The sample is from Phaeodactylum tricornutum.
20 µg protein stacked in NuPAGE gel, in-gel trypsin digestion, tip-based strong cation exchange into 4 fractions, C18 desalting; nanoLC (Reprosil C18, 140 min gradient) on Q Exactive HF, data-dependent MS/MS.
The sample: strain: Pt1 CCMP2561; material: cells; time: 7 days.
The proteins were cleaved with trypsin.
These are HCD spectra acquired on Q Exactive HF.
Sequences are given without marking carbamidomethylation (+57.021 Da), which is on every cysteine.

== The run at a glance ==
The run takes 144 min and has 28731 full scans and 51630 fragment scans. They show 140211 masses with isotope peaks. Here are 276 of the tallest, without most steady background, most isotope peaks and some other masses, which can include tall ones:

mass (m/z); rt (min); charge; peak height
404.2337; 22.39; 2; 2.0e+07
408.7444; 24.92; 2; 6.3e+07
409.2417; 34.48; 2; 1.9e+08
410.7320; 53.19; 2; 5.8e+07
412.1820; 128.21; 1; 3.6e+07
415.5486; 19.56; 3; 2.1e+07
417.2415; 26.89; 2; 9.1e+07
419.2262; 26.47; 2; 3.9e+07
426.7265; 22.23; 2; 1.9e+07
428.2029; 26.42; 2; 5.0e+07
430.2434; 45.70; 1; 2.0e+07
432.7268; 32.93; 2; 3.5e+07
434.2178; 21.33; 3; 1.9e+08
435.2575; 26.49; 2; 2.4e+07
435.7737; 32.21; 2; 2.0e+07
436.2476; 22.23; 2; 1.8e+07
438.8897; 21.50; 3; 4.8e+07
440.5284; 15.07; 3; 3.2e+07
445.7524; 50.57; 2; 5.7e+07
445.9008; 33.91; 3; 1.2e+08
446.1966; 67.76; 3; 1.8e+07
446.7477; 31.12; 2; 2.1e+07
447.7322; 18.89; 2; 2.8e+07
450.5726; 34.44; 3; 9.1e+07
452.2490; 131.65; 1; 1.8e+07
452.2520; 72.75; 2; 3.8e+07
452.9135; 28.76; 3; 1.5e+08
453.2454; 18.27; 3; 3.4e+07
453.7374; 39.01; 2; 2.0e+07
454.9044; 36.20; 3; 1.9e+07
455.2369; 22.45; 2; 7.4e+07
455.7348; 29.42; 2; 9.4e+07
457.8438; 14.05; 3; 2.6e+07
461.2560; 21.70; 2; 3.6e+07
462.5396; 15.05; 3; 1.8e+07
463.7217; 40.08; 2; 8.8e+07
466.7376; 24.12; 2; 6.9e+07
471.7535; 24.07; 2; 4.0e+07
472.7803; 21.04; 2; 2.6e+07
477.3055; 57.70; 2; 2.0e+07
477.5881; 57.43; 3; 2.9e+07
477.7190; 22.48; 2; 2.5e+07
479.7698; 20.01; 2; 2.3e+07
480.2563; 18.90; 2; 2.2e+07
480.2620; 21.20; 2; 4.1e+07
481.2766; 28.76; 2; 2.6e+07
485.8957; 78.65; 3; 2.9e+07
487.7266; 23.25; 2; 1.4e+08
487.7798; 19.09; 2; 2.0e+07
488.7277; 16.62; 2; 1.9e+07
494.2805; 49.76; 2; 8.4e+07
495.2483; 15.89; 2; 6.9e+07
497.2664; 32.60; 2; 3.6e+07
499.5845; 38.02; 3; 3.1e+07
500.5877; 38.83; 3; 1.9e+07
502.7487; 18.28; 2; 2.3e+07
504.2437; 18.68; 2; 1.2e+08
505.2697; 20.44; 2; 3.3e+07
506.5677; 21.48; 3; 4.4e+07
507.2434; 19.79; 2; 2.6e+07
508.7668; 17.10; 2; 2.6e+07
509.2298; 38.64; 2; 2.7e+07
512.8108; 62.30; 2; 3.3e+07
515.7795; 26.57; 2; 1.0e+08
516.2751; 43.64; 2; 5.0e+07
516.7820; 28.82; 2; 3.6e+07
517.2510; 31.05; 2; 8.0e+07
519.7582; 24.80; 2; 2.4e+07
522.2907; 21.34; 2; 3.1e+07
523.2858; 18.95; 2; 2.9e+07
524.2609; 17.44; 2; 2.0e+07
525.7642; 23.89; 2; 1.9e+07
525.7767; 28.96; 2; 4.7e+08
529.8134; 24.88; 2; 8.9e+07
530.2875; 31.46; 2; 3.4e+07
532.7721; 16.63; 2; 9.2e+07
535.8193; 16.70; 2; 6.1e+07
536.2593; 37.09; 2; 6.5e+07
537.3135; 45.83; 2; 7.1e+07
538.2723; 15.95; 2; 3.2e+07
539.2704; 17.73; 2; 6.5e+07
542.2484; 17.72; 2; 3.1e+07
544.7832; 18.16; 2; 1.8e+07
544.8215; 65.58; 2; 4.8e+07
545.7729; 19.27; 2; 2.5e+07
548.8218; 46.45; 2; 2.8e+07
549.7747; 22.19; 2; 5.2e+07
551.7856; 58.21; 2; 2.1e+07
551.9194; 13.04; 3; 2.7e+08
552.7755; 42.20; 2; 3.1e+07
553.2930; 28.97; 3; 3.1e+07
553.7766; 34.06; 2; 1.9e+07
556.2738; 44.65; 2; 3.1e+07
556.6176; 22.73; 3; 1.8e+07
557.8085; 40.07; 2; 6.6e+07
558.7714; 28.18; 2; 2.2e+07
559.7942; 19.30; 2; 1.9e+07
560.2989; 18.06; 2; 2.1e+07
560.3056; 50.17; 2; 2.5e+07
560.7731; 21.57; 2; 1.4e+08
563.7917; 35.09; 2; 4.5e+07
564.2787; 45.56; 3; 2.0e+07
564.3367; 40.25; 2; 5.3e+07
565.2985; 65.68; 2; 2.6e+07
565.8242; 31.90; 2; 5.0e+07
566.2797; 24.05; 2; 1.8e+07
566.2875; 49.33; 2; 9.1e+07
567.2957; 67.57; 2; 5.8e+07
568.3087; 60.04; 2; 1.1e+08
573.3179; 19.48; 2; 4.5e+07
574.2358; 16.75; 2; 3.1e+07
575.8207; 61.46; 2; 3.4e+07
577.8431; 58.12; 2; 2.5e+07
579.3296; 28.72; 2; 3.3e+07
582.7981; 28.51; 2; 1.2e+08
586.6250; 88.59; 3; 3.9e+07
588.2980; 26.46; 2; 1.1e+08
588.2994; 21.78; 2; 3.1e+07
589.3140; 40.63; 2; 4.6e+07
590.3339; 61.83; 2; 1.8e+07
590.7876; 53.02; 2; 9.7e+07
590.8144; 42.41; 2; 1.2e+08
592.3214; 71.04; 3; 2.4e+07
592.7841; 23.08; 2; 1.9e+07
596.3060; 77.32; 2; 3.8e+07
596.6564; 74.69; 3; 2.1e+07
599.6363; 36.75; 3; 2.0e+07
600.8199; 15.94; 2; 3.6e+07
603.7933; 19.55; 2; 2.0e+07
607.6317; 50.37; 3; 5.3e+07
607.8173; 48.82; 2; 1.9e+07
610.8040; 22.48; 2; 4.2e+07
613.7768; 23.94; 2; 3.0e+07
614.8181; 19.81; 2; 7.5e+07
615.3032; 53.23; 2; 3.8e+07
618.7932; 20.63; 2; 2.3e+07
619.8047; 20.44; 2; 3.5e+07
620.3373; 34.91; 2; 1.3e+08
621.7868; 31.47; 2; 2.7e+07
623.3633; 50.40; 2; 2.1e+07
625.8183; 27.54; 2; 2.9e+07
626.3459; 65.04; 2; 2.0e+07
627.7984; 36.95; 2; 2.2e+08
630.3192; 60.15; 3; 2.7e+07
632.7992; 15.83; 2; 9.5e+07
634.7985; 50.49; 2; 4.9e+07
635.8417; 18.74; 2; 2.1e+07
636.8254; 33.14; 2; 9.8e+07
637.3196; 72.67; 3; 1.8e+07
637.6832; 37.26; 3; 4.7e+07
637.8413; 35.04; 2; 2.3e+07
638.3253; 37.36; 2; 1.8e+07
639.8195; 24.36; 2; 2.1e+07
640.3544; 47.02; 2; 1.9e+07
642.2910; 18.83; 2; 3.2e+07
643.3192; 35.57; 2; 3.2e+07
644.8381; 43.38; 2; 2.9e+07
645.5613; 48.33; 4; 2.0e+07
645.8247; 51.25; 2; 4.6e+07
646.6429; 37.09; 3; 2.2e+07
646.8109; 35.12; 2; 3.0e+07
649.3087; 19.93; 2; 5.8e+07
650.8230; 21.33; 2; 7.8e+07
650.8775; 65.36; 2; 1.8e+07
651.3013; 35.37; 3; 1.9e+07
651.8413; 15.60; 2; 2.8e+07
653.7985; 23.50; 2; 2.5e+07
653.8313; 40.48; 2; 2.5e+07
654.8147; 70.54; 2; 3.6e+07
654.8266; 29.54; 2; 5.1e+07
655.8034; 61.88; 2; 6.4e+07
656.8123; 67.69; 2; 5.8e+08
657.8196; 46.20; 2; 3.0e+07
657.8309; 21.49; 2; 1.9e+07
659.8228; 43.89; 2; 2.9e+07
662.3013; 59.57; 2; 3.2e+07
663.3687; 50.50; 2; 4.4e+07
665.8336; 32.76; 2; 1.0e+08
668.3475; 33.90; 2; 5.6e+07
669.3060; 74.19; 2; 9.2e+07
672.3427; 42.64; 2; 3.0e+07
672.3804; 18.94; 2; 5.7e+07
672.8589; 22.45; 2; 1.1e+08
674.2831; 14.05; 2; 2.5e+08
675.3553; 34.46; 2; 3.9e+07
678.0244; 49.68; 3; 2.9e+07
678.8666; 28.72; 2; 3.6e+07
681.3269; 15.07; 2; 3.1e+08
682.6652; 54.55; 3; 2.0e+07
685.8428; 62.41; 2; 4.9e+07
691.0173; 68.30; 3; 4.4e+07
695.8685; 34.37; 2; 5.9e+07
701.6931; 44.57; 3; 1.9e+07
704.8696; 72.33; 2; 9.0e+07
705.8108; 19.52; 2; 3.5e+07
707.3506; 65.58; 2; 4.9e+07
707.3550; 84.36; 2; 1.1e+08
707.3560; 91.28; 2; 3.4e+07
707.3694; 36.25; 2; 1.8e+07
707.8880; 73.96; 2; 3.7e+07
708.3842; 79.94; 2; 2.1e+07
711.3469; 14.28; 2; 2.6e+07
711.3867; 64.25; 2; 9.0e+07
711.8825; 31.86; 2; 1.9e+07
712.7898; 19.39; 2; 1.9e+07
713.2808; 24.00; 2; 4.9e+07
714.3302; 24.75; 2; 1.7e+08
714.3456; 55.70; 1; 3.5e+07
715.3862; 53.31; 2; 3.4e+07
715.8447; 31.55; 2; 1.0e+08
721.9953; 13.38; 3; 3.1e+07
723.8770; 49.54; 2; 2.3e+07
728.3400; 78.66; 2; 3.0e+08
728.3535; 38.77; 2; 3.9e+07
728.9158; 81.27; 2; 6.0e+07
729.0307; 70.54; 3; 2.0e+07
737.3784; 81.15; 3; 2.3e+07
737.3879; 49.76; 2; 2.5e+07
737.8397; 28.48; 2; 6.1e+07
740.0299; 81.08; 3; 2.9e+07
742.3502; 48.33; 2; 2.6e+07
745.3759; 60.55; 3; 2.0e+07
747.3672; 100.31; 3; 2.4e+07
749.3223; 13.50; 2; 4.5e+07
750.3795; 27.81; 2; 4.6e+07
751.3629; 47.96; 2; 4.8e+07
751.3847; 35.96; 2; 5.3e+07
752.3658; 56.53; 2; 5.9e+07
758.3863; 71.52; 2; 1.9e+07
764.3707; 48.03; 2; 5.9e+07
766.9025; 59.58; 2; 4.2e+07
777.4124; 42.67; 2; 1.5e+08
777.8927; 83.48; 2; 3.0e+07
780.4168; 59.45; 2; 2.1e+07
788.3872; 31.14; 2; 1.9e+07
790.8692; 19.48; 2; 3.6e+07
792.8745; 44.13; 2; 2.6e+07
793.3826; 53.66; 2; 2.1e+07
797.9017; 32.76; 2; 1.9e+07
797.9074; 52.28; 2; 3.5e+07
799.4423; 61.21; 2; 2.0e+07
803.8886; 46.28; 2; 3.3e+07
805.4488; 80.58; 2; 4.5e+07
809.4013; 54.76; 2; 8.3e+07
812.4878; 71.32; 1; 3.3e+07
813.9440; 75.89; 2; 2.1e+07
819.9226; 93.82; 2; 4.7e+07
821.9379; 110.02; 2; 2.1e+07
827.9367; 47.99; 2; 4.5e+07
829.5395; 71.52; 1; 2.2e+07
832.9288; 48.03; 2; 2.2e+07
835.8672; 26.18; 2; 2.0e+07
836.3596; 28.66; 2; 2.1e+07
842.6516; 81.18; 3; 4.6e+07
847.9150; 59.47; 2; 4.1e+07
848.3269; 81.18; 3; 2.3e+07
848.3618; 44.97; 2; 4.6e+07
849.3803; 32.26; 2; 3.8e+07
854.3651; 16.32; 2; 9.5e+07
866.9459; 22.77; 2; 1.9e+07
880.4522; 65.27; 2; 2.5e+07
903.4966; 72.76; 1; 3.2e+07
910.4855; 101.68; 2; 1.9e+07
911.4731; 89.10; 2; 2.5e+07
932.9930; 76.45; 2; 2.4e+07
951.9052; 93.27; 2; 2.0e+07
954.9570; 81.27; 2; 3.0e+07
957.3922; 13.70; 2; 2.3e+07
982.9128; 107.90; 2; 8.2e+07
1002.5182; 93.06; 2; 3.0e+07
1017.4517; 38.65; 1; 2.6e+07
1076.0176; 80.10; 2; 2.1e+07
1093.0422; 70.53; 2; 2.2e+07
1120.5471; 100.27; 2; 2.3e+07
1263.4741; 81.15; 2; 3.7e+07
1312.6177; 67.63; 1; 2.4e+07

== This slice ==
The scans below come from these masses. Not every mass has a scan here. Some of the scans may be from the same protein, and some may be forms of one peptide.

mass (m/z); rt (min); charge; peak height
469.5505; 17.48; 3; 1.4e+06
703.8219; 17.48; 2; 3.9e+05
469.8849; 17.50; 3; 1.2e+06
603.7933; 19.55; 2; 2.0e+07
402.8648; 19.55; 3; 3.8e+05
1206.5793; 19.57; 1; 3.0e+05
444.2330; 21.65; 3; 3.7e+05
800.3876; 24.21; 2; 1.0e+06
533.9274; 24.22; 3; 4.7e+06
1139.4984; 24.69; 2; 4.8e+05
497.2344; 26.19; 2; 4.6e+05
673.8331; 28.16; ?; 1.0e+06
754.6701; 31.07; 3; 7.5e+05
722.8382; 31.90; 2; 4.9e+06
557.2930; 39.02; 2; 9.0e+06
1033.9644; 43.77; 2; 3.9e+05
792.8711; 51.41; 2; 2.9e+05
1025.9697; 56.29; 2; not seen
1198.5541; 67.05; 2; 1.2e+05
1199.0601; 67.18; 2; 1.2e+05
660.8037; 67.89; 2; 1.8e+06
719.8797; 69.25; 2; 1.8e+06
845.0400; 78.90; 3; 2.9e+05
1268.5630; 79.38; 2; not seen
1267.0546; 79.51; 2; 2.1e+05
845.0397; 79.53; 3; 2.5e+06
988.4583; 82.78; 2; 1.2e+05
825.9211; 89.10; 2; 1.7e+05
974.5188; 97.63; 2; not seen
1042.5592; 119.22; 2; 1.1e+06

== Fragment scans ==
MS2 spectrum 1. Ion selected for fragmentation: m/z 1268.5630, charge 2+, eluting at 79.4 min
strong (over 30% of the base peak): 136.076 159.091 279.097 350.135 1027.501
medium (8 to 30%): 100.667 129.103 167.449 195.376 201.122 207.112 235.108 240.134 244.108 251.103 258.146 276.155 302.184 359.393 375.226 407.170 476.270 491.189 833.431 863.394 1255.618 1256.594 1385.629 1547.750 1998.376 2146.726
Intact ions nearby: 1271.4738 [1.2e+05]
Call: YDAYGWETYEIDGHDLETVEK with an M+3 precursor
Match confidence: very likely, 90%
From: Transketolase (PTTT1_LOCUS46362, A0A8J9SVE5)
Fragment assignments: y1-H2O 129.10, Y immonium 136.08, W immonium 159.09, int TV 201.12, int AY-CO 207.11, int AY 235.11, int GW 244.11, a2 251.10, y2-H2O 258.15, y2 276.16, b2 279.10, b3 350.14, y3 375.23, int YGW 407.17, y4 476.27, y7 833.43, y9 1027.50, y11 1255.62, y13 1547.75

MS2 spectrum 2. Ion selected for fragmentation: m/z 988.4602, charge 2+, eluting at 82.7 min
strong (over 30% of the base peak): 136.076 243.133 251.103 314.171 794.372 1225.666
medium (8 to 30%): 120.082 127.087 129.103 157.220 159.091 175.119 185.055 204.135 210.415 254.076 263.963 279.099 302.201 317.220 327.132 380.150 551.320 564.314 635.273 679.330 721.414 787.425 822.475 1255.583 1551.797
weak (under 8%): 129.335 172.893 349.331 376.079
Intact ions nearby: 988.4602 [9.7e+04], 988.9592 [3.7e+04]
Call: DYTSNEETDVTGLSFLGK
Match confidence: very likely, 90%
From: PI31 proteasome regulator N-terminal domain-containing protein (PTTT1_LOCUS53658, A0A8J9X9A2)
Fragment assignments: F immonium 120.08, y1-H2O 129.10, Y immonium 136.08, y2 204.14, a2 251.10, b2 279.10, y3 317.22, b3 380.15, y5 551.32, y8 822.48

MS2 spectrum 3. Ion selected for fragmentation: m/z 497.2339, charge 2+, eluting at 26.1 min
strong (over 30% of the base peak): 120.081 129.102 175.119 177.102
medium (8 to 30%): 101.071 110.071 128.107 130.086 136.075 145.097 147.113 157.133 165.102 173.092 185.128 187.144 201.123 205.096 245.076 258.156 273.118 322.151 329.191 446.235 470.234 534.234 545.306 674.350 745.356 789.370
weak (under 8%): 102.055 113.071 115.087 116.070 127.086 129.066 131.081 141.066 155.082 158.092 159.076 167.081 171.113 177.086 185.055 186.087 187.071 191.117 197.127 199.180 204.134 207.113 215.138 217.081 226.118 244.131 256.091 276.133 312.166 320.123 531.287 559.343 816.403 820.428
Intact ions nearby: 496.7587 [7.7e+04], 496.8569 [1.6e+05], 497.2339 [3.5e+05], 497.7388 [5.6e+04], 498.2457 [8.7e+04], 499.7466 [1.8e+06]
Call: GFDEVGVDR
Match confidence: near certain, 99%
From: amino-acid N-acetyltransferase (PHATRDRAFT_10902, B7FUP3)
Fragment assignments: E immonium 102.06, F immonium 120.08, y1-NH3 158.09, y1 175.12, a2 177.10, b2 205.10, int DE-CO 217.08, int DE 245.08, y2-NH3 273.12, b3 320.12, y4 446.24, y5 545.31, y6 674.35, y7 789.37

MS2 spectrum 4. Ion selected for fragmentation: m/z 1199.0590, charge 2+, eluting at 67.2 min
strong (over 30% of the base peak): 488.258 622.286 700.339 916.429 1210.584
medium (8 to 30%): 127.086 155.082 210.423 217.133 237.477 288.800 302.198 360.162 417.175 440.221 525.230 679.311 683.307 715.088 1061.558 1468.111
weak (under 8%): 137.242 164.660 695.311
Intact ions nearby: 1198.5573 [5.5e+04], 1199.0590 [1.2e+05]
Call: FDPFGPPGGPTDPEQGVPDGQQR with an M+2 precursor
Match confidence: toss-up, 60%
Lower-ranked matches: something unlisted, toss-up, 40%
From: PI31 proteasome regulator N-terminal domain-containing protein (PTTT1_LOCUS53658, A0A8J9X9A2), if the peptide is right
Fragment assignments: int GP-CO 127.09, int GP 155.08, int DPFG 417.18, y4 488.26, int PGGPTD 525.23, y6-NH3 683.31, y6 700.34, y18++ 916.43, y11 1210.58

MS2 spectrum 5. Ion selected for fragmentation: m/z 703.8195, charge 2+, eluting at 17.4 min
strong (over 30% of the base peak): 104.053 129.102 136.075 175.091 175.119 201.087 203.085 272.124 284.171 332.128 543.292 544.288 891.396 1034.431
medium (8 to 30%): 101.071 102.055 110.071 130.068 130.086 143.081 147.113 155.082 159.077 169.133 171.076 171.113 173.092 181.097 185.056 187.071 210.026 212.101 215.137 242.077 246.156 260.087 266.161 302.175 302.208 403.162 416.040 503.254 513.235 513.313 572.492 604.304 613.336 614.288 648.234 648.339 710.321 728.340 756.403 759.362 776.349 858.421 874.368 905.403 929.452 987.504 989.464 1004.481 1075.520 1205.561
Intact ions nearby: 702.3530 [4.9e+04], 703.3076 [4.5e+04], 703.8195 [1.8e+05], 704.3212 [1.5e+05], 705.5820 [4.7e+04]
Call: MAEALYNTNDHK
Match confidence: near certain, 99%
From: Transketolase (PTTT1_LOCUS46362, A0A8J9SVE5)
Fragment assignments: E immonium 102.06, M immonium 104.05, H immonium 110.07, y1-H2O 129.10, y1-NH3 130.09, Y immonium 136.08, y1 147.11, a2 175.09, b2 203.09, y2-H2O 266.16, int AEA 272.12, y2 284.17, b3 332.13, b4 403.16, y4 513.24, y5 614.29, y6-H2O 710.32, y6 728.34, y7-NH3 874.37, y7 891.40, y8 1004.48, y9 1075.52

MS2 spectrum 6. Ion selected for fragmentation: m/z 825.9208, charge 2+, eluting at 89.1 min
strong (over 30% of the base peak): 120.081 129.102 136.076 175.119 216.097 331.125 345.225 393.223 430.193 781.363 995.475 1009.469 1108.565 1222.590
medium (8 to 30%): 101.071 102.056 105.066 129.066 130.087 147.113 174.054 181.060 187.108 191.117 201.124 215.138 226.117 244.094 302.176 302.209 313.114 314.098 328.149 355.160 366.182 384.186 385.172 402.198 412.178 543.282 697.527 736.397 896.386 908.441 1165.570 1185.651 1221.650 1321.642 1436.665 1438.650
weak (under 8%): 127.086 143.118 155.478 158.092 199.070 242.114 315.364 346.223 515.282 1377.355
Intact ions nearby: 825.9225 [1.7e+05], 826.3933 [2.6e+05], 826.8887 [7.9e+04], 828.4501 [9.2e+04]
Call: DGSGLLISGDLYDGIR
Match confidence: very likely, 90%
From: amino-acid N-acetyltransferase (PHATRDRAFT_10902, B7FUP3)
Fragment assignments: Y immonium 136.08, y1-NH3 158.09, y1 175.12, y3 345.23, a5 402.20, b5-H2O 412.18, b5 430.19, a6 515.28, b6 543.28, y6 736.40, y8 908.44, y9 995.48, y10 1108.57, y11 1221.65
Likely co-fragmented peptide: SQDVGGVLDLCDAFR, charge 2, m/z 826.39; its peaks: b2 216.10, b3 331.13, y3 393.22, y6 781.36, y7 896.39, y10 1165.57, y11 1222.59

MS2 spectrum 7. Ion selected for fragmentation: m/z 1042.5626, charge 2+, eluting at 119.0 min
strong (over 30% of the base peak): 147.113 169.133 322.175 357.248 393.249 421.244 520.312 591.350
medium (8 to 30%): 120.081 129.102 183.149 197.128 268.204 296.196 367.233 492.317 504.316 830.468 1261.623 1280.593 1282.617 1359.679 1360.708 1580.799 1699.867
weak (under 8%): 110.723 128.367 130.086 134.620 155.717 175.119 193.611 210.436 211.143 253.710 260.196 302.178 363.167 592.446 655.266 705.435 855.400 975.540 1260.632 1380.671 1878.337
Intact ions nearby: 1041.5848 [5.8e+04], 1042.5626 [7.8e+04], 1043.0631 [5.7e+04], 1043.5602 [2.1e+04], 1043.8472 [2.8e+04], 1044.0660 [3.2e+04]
Call: no peptide assigned

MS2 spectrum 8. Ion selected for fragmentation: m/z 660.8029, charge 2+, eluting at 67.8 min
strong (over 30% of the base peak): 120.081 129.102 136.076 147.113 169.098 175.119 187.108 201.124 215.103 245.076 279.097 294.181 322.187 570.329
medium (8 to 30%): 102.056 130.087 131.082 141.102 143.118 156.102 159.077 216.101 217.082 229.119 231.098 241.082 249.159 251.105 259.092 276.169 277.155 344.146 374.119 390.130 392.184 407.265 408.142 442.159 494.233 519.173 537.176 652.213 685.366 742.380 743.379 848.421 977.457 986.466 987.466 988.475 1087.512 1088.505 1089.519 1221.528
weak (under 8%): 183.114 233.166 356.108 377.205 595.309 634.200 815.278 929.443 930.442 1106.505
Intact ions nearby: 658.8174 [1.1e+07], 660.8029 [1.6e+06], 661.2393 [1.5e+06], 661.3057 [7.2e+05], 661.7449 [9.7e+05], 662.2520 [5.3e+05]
Call: VDEEYDYLFK
Match confidence: near certain, 99%
From: Uncharacterized protein (PTTT1_LOCUS17325, A0A8J9X3R6)
Fragment assignments: E immonium 102.06, F immonium 120.08, y1-H2O 129.10, y1-NH3 130.09, Y immonium 136.08, y1 147.11, a2 187.11, b2 215.10, y2-H2O 276.17, y2-NH3 277.16, y2 294.18, b3 344.15, int DEE-H2O 356.11, int DEE 374.12, int EYD-H2O 390.13, int DYL 392.18, y3 407.27, int EYD 408.14, int YDY 442.16, y4 570.33, y6 848.42, y7 977.46, y8 1106.51, y9 1221.53

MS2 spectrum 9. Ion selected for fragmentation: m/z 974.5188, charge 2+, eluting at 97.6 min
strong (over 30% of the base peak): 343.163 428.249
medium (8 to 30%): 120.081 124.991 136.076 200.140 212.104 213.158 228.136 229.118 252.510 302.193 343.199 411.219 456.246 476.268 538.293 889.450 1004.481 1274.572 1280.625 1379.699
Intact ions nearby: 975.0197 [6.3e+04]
Call: LDNLIVLYDANEVTLDK
Match confidence: near certain, 99%
From: Transketolase (PTTT1_LOCUS46362, A0A8J9SVE5)
Fragment assignments: Y immonium 136.08, int IV 213.16, b2 229.12, b3 343.16, a4 428.25, b4 456.25, y4 476.27, y8 889.45, y9 1004.48, y11 1280.63, y12 1379.70

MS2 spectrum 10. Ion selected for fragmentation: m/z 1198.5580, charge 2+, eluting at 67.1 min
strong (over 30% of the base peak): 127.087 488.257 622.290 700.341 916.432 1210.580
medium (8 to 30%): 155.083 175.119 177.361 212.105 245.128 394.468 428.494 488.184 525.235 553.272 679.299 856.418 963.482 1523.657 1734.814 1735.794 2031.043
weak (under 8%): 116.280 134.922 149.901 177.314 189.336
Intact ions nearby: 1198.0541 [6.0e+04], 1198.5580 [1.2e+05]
Call: FDPFGPPGGPTDPEQGVPDGQQR with an M+1 precursor
Match confidence: very likely, 90%
From: PI31 proteasome regulator N-terminal domain-containing protein (PTTT1_LOCUS53658, A0A8J9X9A2)
Fragment assignments: int GP-CO 127.09, int GP 155.08, y1 175.12, int PGG 212.11, int PF 245.13, y4 488.26, y6 700.34, y8 856.42, y18++ 916.43, y11 1210.58, y17 1734.81

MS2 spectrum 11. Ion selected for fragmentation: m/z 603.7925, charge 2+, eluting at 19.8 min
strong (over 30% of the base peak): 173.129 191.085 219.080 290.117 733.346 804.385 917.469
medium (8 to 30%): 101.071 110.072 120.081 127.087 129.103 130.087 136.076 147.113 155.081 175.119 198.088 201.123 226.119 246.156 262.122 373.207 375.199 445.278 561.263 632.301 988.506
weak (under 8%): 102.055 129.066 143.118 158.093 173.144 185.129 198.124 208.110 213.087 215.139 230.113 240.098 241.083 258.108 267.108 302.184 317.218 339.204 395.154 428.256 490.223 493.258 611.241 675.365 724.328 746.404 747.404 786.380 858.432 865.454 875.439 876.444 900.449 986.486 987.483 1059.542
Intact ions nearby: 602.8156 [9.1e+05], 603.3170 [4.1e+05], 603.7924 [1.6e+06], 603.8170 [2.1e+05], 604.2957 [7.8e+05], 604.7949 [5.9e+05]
Call: M(ox)AALATAADEAR
Match confidence: near certain, 99%
From: Transketolase (PTTT1_LOCUS46362, A0A8J9SVE5)
Fragment assignments: E immonium 102.06, b2-CH4SO 155.08, y1-NH3 158.09, y1 175.12, int AL 185.13, a2 191.09, b2 219.08, b3-CH4SO 226.12, y2 246.16, int AAD 258.11, a3 262.12, b3 290.12, b4-CH4SO 339.20, y3 375.20, y4 490.22, y5 561.26, y6 632.30, y7 733.35, y8-H2O 786.38, y8 804.39, y9-NH3 900.45, y9 917.47, y10 988.51, y11 1059.54
Likely co-fragmented peptide: SLQEATEQGIK, charge 2, m/z 602.31; its peaks: y1 147.11, b2 201.12, y3 317.22, y4 445.28, y6 675.37, y7 746.40

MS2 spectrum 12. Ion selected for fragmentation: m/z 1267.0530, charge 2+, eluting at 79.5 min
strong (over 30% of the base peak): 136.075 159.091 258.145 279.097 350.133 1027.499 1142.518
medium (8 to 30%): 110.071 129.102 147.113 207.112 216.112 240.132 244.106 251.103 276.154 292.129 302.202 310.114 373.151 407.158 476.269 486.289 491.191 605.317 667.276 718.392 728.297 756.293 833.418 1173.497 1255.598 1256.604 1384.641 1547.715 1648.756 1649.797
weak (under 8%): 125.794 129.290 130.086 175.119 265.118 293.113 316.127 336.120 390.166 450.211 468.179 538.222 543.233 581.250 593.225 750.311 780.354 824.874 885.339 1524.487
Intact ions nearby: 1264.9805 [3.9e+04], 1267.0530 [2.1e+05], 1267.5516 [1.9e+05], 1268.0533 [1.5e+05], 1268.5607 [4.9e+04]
Call: YDAYGWETYEIDGHDLETVEK
Match confidence: near certain, 99%
From: Transketolase (PTTT1_LOCUS46362, A0A8J9SVE5)
Fragment assignments: H immonium 110.07, y1-H2O 129.10, y1-NH3 130.09, Y immonium 136.08, y1 147.11, W immonium 159.09, int GW-CO 216.11, int GW 244.11, a2 251.10, y2-H2O 258.15, int TY 265.12, y2 276.15, b2 279.10, int AYG 292.13, int YE 293.11, int DGH 310.11, int WE 316.13, b3 350.13, int GWE 373.15, y4 476.27, y5 605.32, y6 718.39, a6 728.30, b6 756.29, y14++ 824.87, y7 833.42, b7 885.34, y9 1027.50, y10 1142.52, y11 1255.60, y11 M+1 1256.60, y12 1384.64, y13 1547.72, y14 1648.76

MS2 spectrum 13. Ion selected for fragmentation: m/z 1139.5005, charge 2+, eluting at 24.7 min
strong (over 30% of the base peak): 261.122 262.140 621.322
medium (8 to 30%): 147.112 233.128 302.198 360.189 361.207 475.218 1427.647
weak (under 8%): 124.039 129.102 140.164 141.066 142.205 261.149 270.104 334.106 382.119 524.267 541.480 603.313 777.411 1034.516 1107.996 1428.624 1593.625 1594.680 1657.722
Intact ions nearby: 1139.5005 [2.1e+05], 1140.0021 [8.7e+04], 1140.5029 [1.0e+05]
Call: GM(ox)EETEGTNAAHGEAGVPYVDK
Match confidence: very likely, 90%
From: Transketolase (PTTT1_LOCUS46362, A0A8J9SVE5)
Fragment assignments: y1-H2O 129.10, b2-CH4SO 141.07, y1 147.11, int PY-CO 233.13, int PY 261.12, y2 262.14, b3 334.11, int VPY 360.19, y3 361.21, int PYVD 475.22, y4 524.27, y5-H2O 603.31, y5 621.32, y7 777.41, y10 1034.52

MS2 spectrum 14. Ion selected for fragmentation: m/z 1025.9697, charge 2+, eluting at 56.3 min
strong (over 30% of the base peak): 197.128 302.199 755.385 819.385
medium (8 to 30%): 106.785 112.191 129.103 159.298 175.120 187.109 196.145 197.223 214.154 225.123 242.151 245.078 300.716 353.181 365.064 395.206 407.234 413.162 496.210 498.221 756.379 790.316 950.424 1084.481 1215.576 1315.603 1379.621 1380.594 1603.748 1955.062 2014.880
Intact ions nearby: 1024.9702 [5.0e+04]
Call: QLEDSVTDNVMPAEDM(ox)IK
Match confidence: very likely, 90%
From: a variant or close relative of Transketolase (PTTT1_LOCUS46362, A0A8J9SVE5)
Fragment assignments: y1-H2O 129.10, a2 214.15, b2-NH3 225.12, b2 242.15, b3-H2O 353.18, y3 407.23, y7 819.39, y8 950.42, b10-NH3 1084.48, y12 1379.62

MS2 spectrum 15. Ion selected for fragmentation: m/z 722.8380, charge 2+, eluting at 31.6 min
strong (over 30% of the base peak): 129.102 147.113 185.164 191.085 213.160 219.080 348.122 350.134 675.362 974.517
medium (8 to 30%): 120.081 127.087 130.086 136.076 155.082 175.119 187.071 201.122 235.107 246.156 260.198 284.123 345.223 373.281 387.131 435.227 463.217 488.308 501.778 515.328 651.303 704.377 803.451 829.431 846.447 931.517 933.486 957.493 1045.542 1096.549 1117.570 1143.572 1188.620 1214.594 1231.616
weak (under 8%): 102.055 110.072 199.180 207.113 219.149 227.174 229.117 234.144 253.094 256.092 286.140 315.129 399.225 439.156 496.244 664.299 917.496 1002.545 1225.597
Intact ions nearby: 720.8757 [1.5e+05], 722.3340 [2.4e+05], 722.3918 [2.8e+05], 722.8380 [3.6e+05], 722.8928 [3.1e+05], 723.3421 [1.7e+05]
Call: M(ox)AEYTQSEDIIK with an M+1 precursor
Match confidence: near certain, 99%
From: Transketolase (PTTT1_LOCUS46362, A0A8J9SVE5)
Fragment assignments: E immonium 102.06, y1-H2O 129.10, y1-NH3 130.09, Y immonium 136.08, y1 147.11, b2-CH4SO 155.08, a2 191.09, b2 219.08, y2 260.20, b3-CH4SO 284.12, b3 348.12, y3 373.28, y4 488.31, y6 704.38, y8 933.49, y9 1096.55, y10 1225.60

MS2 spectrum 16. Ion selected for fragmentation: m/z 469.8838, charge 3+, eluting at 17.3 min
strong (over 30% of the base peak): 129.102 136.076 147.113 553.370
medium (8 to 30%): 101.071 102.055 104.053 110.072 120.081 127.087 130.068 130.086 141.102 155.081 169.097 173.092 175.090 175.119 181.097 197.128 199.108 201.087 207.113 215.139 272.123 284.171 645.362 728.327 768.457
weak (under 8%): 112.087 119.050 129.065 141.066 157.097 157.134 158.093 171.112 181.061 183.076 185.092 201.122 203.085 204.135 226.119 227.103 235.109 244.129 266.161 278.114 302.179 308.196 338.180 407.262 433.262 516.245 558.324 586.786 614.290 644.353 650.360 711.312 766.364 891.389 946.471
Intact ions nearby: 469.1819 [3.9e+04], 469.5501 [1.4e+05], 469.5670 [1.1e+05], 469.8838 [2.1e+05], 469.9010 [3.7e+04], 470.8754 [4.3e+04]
Call: MAEALYNTNDHK with an M+1 precursor
Match confidence: near certain, 99%
From: Transketolase (PTTT1_LOCUS46362, A0A8J9SVE5)
Fragment assignments: E immonium 102.06, M immonium 104.05, H immonium 110.07, y1-H2O 129.10, y1-NH3 130.09, Y immonium 136.08, y1 147.11, a2 175.09, b2 203.09, y2-H2O 266.16, int AEA 272.12, y2 284.17, b5 516.25, y5 614.29, y6-NH3 711.31, y6 728.33, y7 891.39

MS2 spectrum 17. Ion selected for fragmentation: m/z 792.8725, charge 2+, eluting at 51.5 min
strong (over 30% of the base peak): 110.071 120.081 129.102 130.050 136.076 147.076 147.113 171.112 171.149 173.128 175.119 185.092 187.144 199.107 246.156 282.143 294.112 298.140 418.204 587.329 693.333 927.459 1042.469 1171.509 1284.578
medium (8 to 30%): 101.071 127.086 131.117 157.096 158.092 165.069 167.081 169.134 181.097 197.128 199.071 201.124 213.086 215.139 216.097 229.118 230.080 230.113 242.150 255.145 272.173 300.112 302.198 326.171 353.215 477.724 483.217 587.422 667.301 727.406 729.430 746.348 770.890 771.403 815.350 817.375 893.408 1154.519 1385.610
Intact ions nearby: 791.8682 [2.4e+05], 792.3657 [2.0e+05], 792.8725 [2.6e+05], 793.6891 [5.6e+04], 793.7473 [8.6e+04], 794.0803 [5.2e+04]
Call: TPTIEDSFPGNYSR with an M+1 precursor
Match confidence: very likely, 90%
From: PI31 proteasome regulator N-terminal domain-containing protein (PTTT1_LOCUS53658, A0A8J9X9A2)
Fragment assignments: F immonium 120.08, Y immonium 136.08, y1-NH3 158.09, a2 171.11, y1 175.12, b2-H2O 181.10, b2 199.11, b3-H2O 282.14, y6 693.33, y9 1042.47, y10 1171.51, y11 1284.58, y12 1385.61

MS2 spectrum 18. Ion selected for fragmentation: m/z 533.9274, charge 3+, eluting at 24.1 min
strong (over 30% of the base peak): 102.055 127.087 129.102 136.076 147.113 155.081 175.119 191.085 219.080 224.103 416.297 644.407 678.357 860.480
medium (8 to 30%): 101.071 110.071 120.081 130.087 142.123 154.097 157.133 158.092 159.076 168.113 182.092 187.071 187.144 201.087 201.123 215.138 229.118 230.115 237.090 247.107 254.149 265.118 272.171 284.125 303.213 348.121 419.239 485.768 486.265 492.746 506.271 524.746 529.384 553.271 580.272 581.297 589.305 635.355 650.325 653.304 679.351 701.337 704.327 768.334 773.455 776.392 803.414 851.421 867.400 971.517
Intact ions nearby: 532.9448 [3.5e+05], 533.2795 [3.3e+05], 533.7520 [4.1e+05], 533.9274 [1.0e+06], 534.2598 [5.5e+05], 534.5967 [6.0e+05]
Call: M(ox)AEYTQSEDIIKR
Match confidence: near certain, 99%
From: Transketolase (PTTT1_LOCUS46362, A0A8J9SVE5)
Fragment assignments: Q immonium 101.07, E immonium 102.06, Y immonium 136.08, b2-CH4SO 155.08, y1-NH3 158.09, y1 175.12, a2 191.09, b2 219.08, b3-CH4SO 284.13, y2 303.21, b3 348.12, y3 416.30, y8-H2O++ 485.77, y8-NH3++ 486.27, y4 529.38, y5 644.41, b12-H2O++ 704.33, y6 773.46, y7 860.48, y8-NH3 971.52
Likely co-fragmented peptide: QAVDM(ox)SPFR, charge 2, m/z 533.75; its peaks: y3 419.24, y4 506.27, y5 653.30, y6 768.33, y7 867.40

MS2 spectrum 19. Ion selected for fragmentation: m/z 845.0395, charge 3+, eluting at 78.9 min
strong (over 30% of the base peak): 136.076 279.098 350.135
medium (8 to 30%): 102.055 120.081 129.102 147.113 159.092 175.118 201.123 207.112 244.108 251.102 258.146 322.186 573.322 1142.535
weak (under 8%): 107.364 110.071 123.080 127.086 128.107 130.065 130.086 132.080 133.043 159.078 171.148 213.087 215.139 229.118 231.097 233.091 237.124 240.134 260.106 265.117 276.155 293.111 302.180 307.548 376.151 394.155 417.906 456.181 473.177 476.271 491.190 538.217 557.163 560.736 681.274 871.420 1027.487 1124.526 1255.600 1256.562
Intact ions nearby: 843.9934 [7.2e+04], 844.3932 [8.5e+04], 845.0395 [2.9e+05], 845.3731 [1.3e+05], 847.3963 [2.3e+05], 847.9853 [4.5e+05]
Same neutral mass as scan 12, in a different charge state. Shared peaks include that scan's b2, b3, y1, y2, y4, y9, y10 and y11.
Call: YDAYGWETYEIDGHDLETVEK
Match confidence: very likely, 90%
From: Transketolase (PTTT1_LOCUS46362, A0A8J9SVE5)
Fragment assignments: E immonium 102.06, H immonium 110.07, y1-H2O 129.10, y1-NH3 130.09, Y immonium 136.08, y1 147.11, W immonium 159.09, int TV 201.12, int ET-H2O 213.09, int ID 229.12, int ET 231.10, int TY-CO 237.12, int GW 244.11, a2 251.10, y2-H2O 258.15, int TY 265.12, y2 276.16, b2 279.10, int YE 293.11, b3 350.14, y4 476.27, y9 1027.49, y10-H2O 1124.53, y10 1142.54, y11 1255.60

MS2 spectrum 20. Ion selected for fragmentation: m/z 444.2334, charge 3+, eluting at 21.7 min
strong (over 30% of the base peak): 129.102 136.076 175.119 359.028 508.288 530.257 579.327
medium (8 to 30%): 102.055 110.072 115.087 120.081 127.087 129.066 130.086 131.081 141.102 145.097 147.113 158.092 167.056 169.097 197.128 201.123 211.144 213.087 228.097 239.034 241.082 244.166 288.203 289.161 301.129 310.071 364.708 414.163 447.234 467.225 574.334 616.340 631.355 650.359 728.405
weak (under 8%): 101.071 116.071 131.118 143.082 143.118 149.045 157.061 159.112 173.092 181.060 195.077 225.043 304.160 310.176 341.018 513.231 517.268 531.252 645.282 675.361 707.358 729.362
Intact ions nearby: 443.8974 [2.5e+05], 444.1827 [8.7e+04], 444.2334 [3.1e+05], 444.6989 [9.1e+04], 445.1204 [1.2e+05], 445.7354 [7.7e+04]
Call: QESSVAPALHYK with an M+1 precursor
Match confidence: very likely, 85%
Lower-ranked matches: something unlisted, long shot, 15%
From: PI31 proteasome regulator N-terminal domain-containing protein (PTTT1_LOCUS53658, A0A8J9X9A2)
Fragment assignments: a1 101.07, E immonium 102.06, H immonium 110.07, y1-H2O 129.10, y1-NH3 130.09, Y immonium 136.08, y1 147.11, b2-NH3 241.08, y2 310.18, y6++ 364.71, b4-H2O 414.16, y3 447.23, b5-H2O 513.23, y5 631.36, y6 728.41

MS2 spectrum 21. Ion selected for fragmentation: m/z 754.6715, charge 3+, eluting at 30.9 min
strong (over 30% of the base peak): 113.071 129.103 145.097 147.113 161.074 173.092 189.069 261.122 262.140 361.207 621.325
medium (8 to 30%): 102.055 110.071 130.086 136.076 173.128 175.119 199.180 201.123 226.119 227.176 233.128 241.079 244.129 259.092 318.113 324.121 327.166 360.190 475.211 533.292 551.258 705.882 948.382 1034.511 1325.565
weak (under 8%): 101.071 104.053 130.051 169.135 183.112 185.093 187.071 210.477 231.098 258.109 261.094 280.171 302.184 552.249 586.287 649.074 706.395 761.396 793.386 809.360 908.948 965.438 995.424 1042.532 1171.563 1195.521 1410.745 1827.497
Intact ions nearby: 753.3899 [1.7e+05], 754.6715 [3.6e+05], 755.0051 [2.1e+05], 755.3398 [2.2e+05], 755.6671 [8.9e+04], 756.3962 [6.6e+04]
Compared with scan 13, the neutral mass is about 15.99 Da lighter. Shared peaks include scan 13's y1, y2, y3, y5 and y10. Moved by the same mass: that scan's b3 to 318.11.
Call: GMEETEGTNAAHGEAGVPYVDK
Match confidence: very likely, 90%
From: Transketolase (PTTT1_LOCUS46362, A0A8J9SVE5)
Fragment assignments: E immonium 102.06, M immonium 104.05, H immonium 110.07, y1-H2O 129.10, y1-NH3 130.09, Y immonium 136.08, y1 147.11, a2 161.07, b2 189.07, y2-H2O 244.13, int GEA 258.11, y2 262.14, b3 318.11, int VPY 360.19, y3 361.21, y11++ 586.29, y5 621.33, y16++ 793.39, y10 1034.51, y11 1171.56

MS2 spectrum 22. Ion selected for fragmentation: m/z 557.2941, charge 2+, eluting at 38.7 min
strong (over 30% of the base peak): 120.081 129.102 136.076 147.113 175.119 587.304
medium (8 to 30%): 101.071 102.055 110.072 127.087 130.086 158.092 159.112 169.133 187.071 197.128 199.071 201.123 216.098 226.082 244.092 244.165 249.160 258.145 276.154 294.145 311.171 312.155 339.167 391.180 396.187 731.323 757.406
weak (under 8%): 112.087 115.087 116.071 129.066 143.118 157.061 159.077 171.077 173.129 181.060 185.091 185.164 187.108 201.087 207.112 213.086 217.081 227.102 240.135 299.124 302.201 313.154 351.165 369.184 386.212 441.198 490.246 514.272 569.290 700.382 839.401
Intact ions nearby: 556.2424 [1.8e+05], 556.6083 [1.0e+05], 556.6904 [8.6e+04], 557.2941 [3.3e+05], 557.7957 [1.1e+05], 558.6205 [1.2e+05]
Call: ENLGLPVDEK
Match confidence: near certain, 99%
From: Transketolase (PTTT1_LOCUS46362, A0A8J9SVE5)
Fragment assignments: a1 102.06, y1-H2O 129.10, y1-NH3 130.09, y1 147.11, a2 216.10, b2-H2O 226.08, b2 244.09, y2-H2O 258.15, y2 276.15, int PVD 312.16, b3-H2O 339.17, y3 391.18, b4-H2O 396.19, int PVDE 441.20, y4 490.25, y5-H2O 569.29, y5 587.30, y6 700.38, y7 757.41

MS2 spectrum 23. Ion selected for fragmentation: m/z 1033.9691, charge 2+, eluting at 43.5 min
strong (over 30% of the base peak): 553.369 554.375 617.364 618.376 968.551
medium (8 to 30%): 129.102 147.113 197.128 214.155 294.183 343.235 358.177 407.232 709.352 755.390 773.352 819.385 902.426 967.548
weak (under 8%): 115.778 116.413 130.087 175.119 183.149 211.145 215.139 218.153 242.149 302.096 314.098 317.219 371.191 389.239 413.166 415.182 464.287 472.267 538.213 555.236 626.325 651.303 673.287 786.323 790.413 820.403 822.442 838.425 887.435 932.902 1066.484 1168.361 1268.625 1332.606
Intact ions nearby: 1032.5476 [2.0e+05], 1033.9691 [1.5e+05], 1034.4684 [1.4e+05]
Relative to scan 14, this peptide measures about 16.00 Da heavier. Shared peaks include that scan's b2, y3 and y7.
Call: QLEDSVTDNVM(ox)PAEDM(ox)IK
Match confidence: very likely, 90%
From: a variant or close relative of Transketolase (PTTT1_LOCUS46362, A0A8J9SVE5)
Fragment assignments: y1-H2O 129.10, y1-NH3 130.09, y1 147.11, a2 214.16, b2 242.15, y3-CH4SO 343.24, b3 371.19, y3 407.23, b5-H2O 555.24, y5 651.30, y7-CH4SO 755.39, b7 773.35, y7 819.39, y8-CH4SO 902.43

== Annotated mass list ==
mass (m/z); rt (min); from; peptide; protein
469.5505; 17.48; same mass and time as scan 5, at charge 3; MAEALYNTNDHK; Transketolase (A0A8J9SVE5)
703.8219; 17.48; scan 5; MAEALYNTNDHK; Transketolase (A0A8J9SVE5)
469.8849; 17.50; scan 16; MAEALYNTNDHK with an M+1 precursor; Transketolase (A0A8J9SVE5)
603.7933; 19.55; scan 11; M(ox)AALATAADEAR; Transketolase (A0A8J9SVE5)
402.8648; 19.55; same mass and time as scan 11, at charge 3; M(ox)AALATAADEAR; Transketolase (A0A8J9SVE5)
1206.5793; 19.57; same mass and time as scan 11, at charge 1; M(ox)AALATAADEAR; Transketolase (A0A8J9SVE5)
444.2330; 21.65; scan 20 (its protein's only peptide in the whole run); QESSVAPALHYK with an M+1 precursor; PI31 proteasome regulator N-terminal domain-containing protein (A0A8J9X9A2) (rests on one peptide)
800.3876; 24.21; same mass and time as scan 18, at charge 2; M(ox)AEYTQSEDIIKR; Transketolase (A0A8J9SVE5)
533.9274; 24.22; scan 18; M(ox)AEYTQSEDIIKR; Transketolase (A0A8J9SVE5)
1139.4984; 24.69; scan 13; GM(ox)EETEGTNAAHGEAGVPYVDK; Transketolase (A0A8J9SVE5)
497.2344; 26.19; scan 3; GFDEVGVDR; amino-acid N-acetyltransferase (B7FUP3)
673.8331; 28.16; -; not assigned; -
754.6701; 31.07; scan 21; GMEETEGTNAAHGEAGVPYVDK; Transketolase (A0A8J9SVE5)
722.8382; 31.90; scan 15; M(ox)AEYTQSEDIIK with an M+1 precursor; Transketolase (A0A8J9SVE5)
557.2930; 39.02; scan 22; ENLGLPVDEK; Transketolase (A0A8J9SVE5)
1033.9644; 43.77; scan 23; QLEDSVTDNVM(ox)PAEDM(ox)IK; a variant or close relative of Transketolase (A0A8J9SVE5)
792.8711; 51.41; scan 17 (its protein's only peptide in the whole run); TPTIEDSFPGNYSR with an M+1 precursor; PI31 proteasome regulator N-terminal domain-containing protein (A0A8J9X9A2) (rests on one peptide)
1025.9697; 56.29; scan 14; QLEDSVTDNVMPAEDM(ox)IK; a variant or close relative of Transketolase (A0A8J9SVE5)
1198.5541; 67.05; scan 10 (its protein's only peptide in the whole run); FDPFGPPGGPTDPEQGVPDGQQR with an M+1 precursor; PI31 proteasome regulator N-terminal domain-containing protein (A0A8J9X9A2) (rests on one peptide)
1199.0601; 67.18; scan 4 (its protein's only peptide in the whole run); FDPFGPPGGPTDPEQGVPDGQQR with an M+2 precursor (uncertain); PI31 proteasome regulator N-terminal domain-containing protein (A0A8J9X9A2), if the peptide is right (rests on one peptide)
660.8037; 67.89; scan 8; VDEEYDYLFK; Uncharacterized protein (A0A8J9X3R6)
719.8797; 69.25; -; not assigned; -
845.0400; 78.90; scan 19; YDAYGWETYEIDGHDLETVEK; Transketolase (A0A8J9SVE5)
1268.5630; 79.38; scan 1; YDAYGWETYEIDGHDLETVEK with an M+3 precursor; Transketolase (A0A8J9SVE5)
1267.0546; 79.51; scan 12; YDAYGWETYEIDGHDLETVEK; Transketolase (A0A8J9SVE5)
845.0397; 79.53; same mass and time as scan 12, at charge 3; YDAYGWETYEIDGHDLETVEK; Transketolase (A0A8J9SVE5)
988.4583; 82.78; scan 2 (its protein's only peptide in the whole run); DYTSNEETDVTGLSFLGK; PI31 proteasome regulator N-terminal domain-containing protein (A0A8J9X9A2) (rests on one peptide)
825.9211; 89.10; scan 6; DGSGLLISGDLYDGIR; amino-acid N-acetyltransferase (B7FUP3)
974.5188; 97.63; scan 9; LDNLIVLYDANEVTLDK; Transketolase (A0A8J9SVE5)
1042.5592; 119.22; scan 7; not assigned; -

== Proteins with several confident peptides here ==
- Scans 1, 5, 9, 11, 12, 13, 14, 15, 16, 18, 19, 21, 22 and 23: 9 peptides of Transketolase (PTTT1_LOCUS46362, A0A8J9SVE5) or of its close relatives.
- Scans 2, 10, 17 and 20: 4 peptides of PI31 proteasome regulator N-terminal domain-containing protein (PTTT1_LOCUS53658, A0A8J9X9A2). These scans cover residues 125-142, 289-300, 371-384 and 440-462 of its 488 residues. Scan 4 may belong here too.
- Scans 3 and 6: 2 peptides of amino-acid N-acetyltransferase (PHATRDRAFT_10902, B7FUP3). These scans cover residues 319-334 and 446-454 of its 473 residues.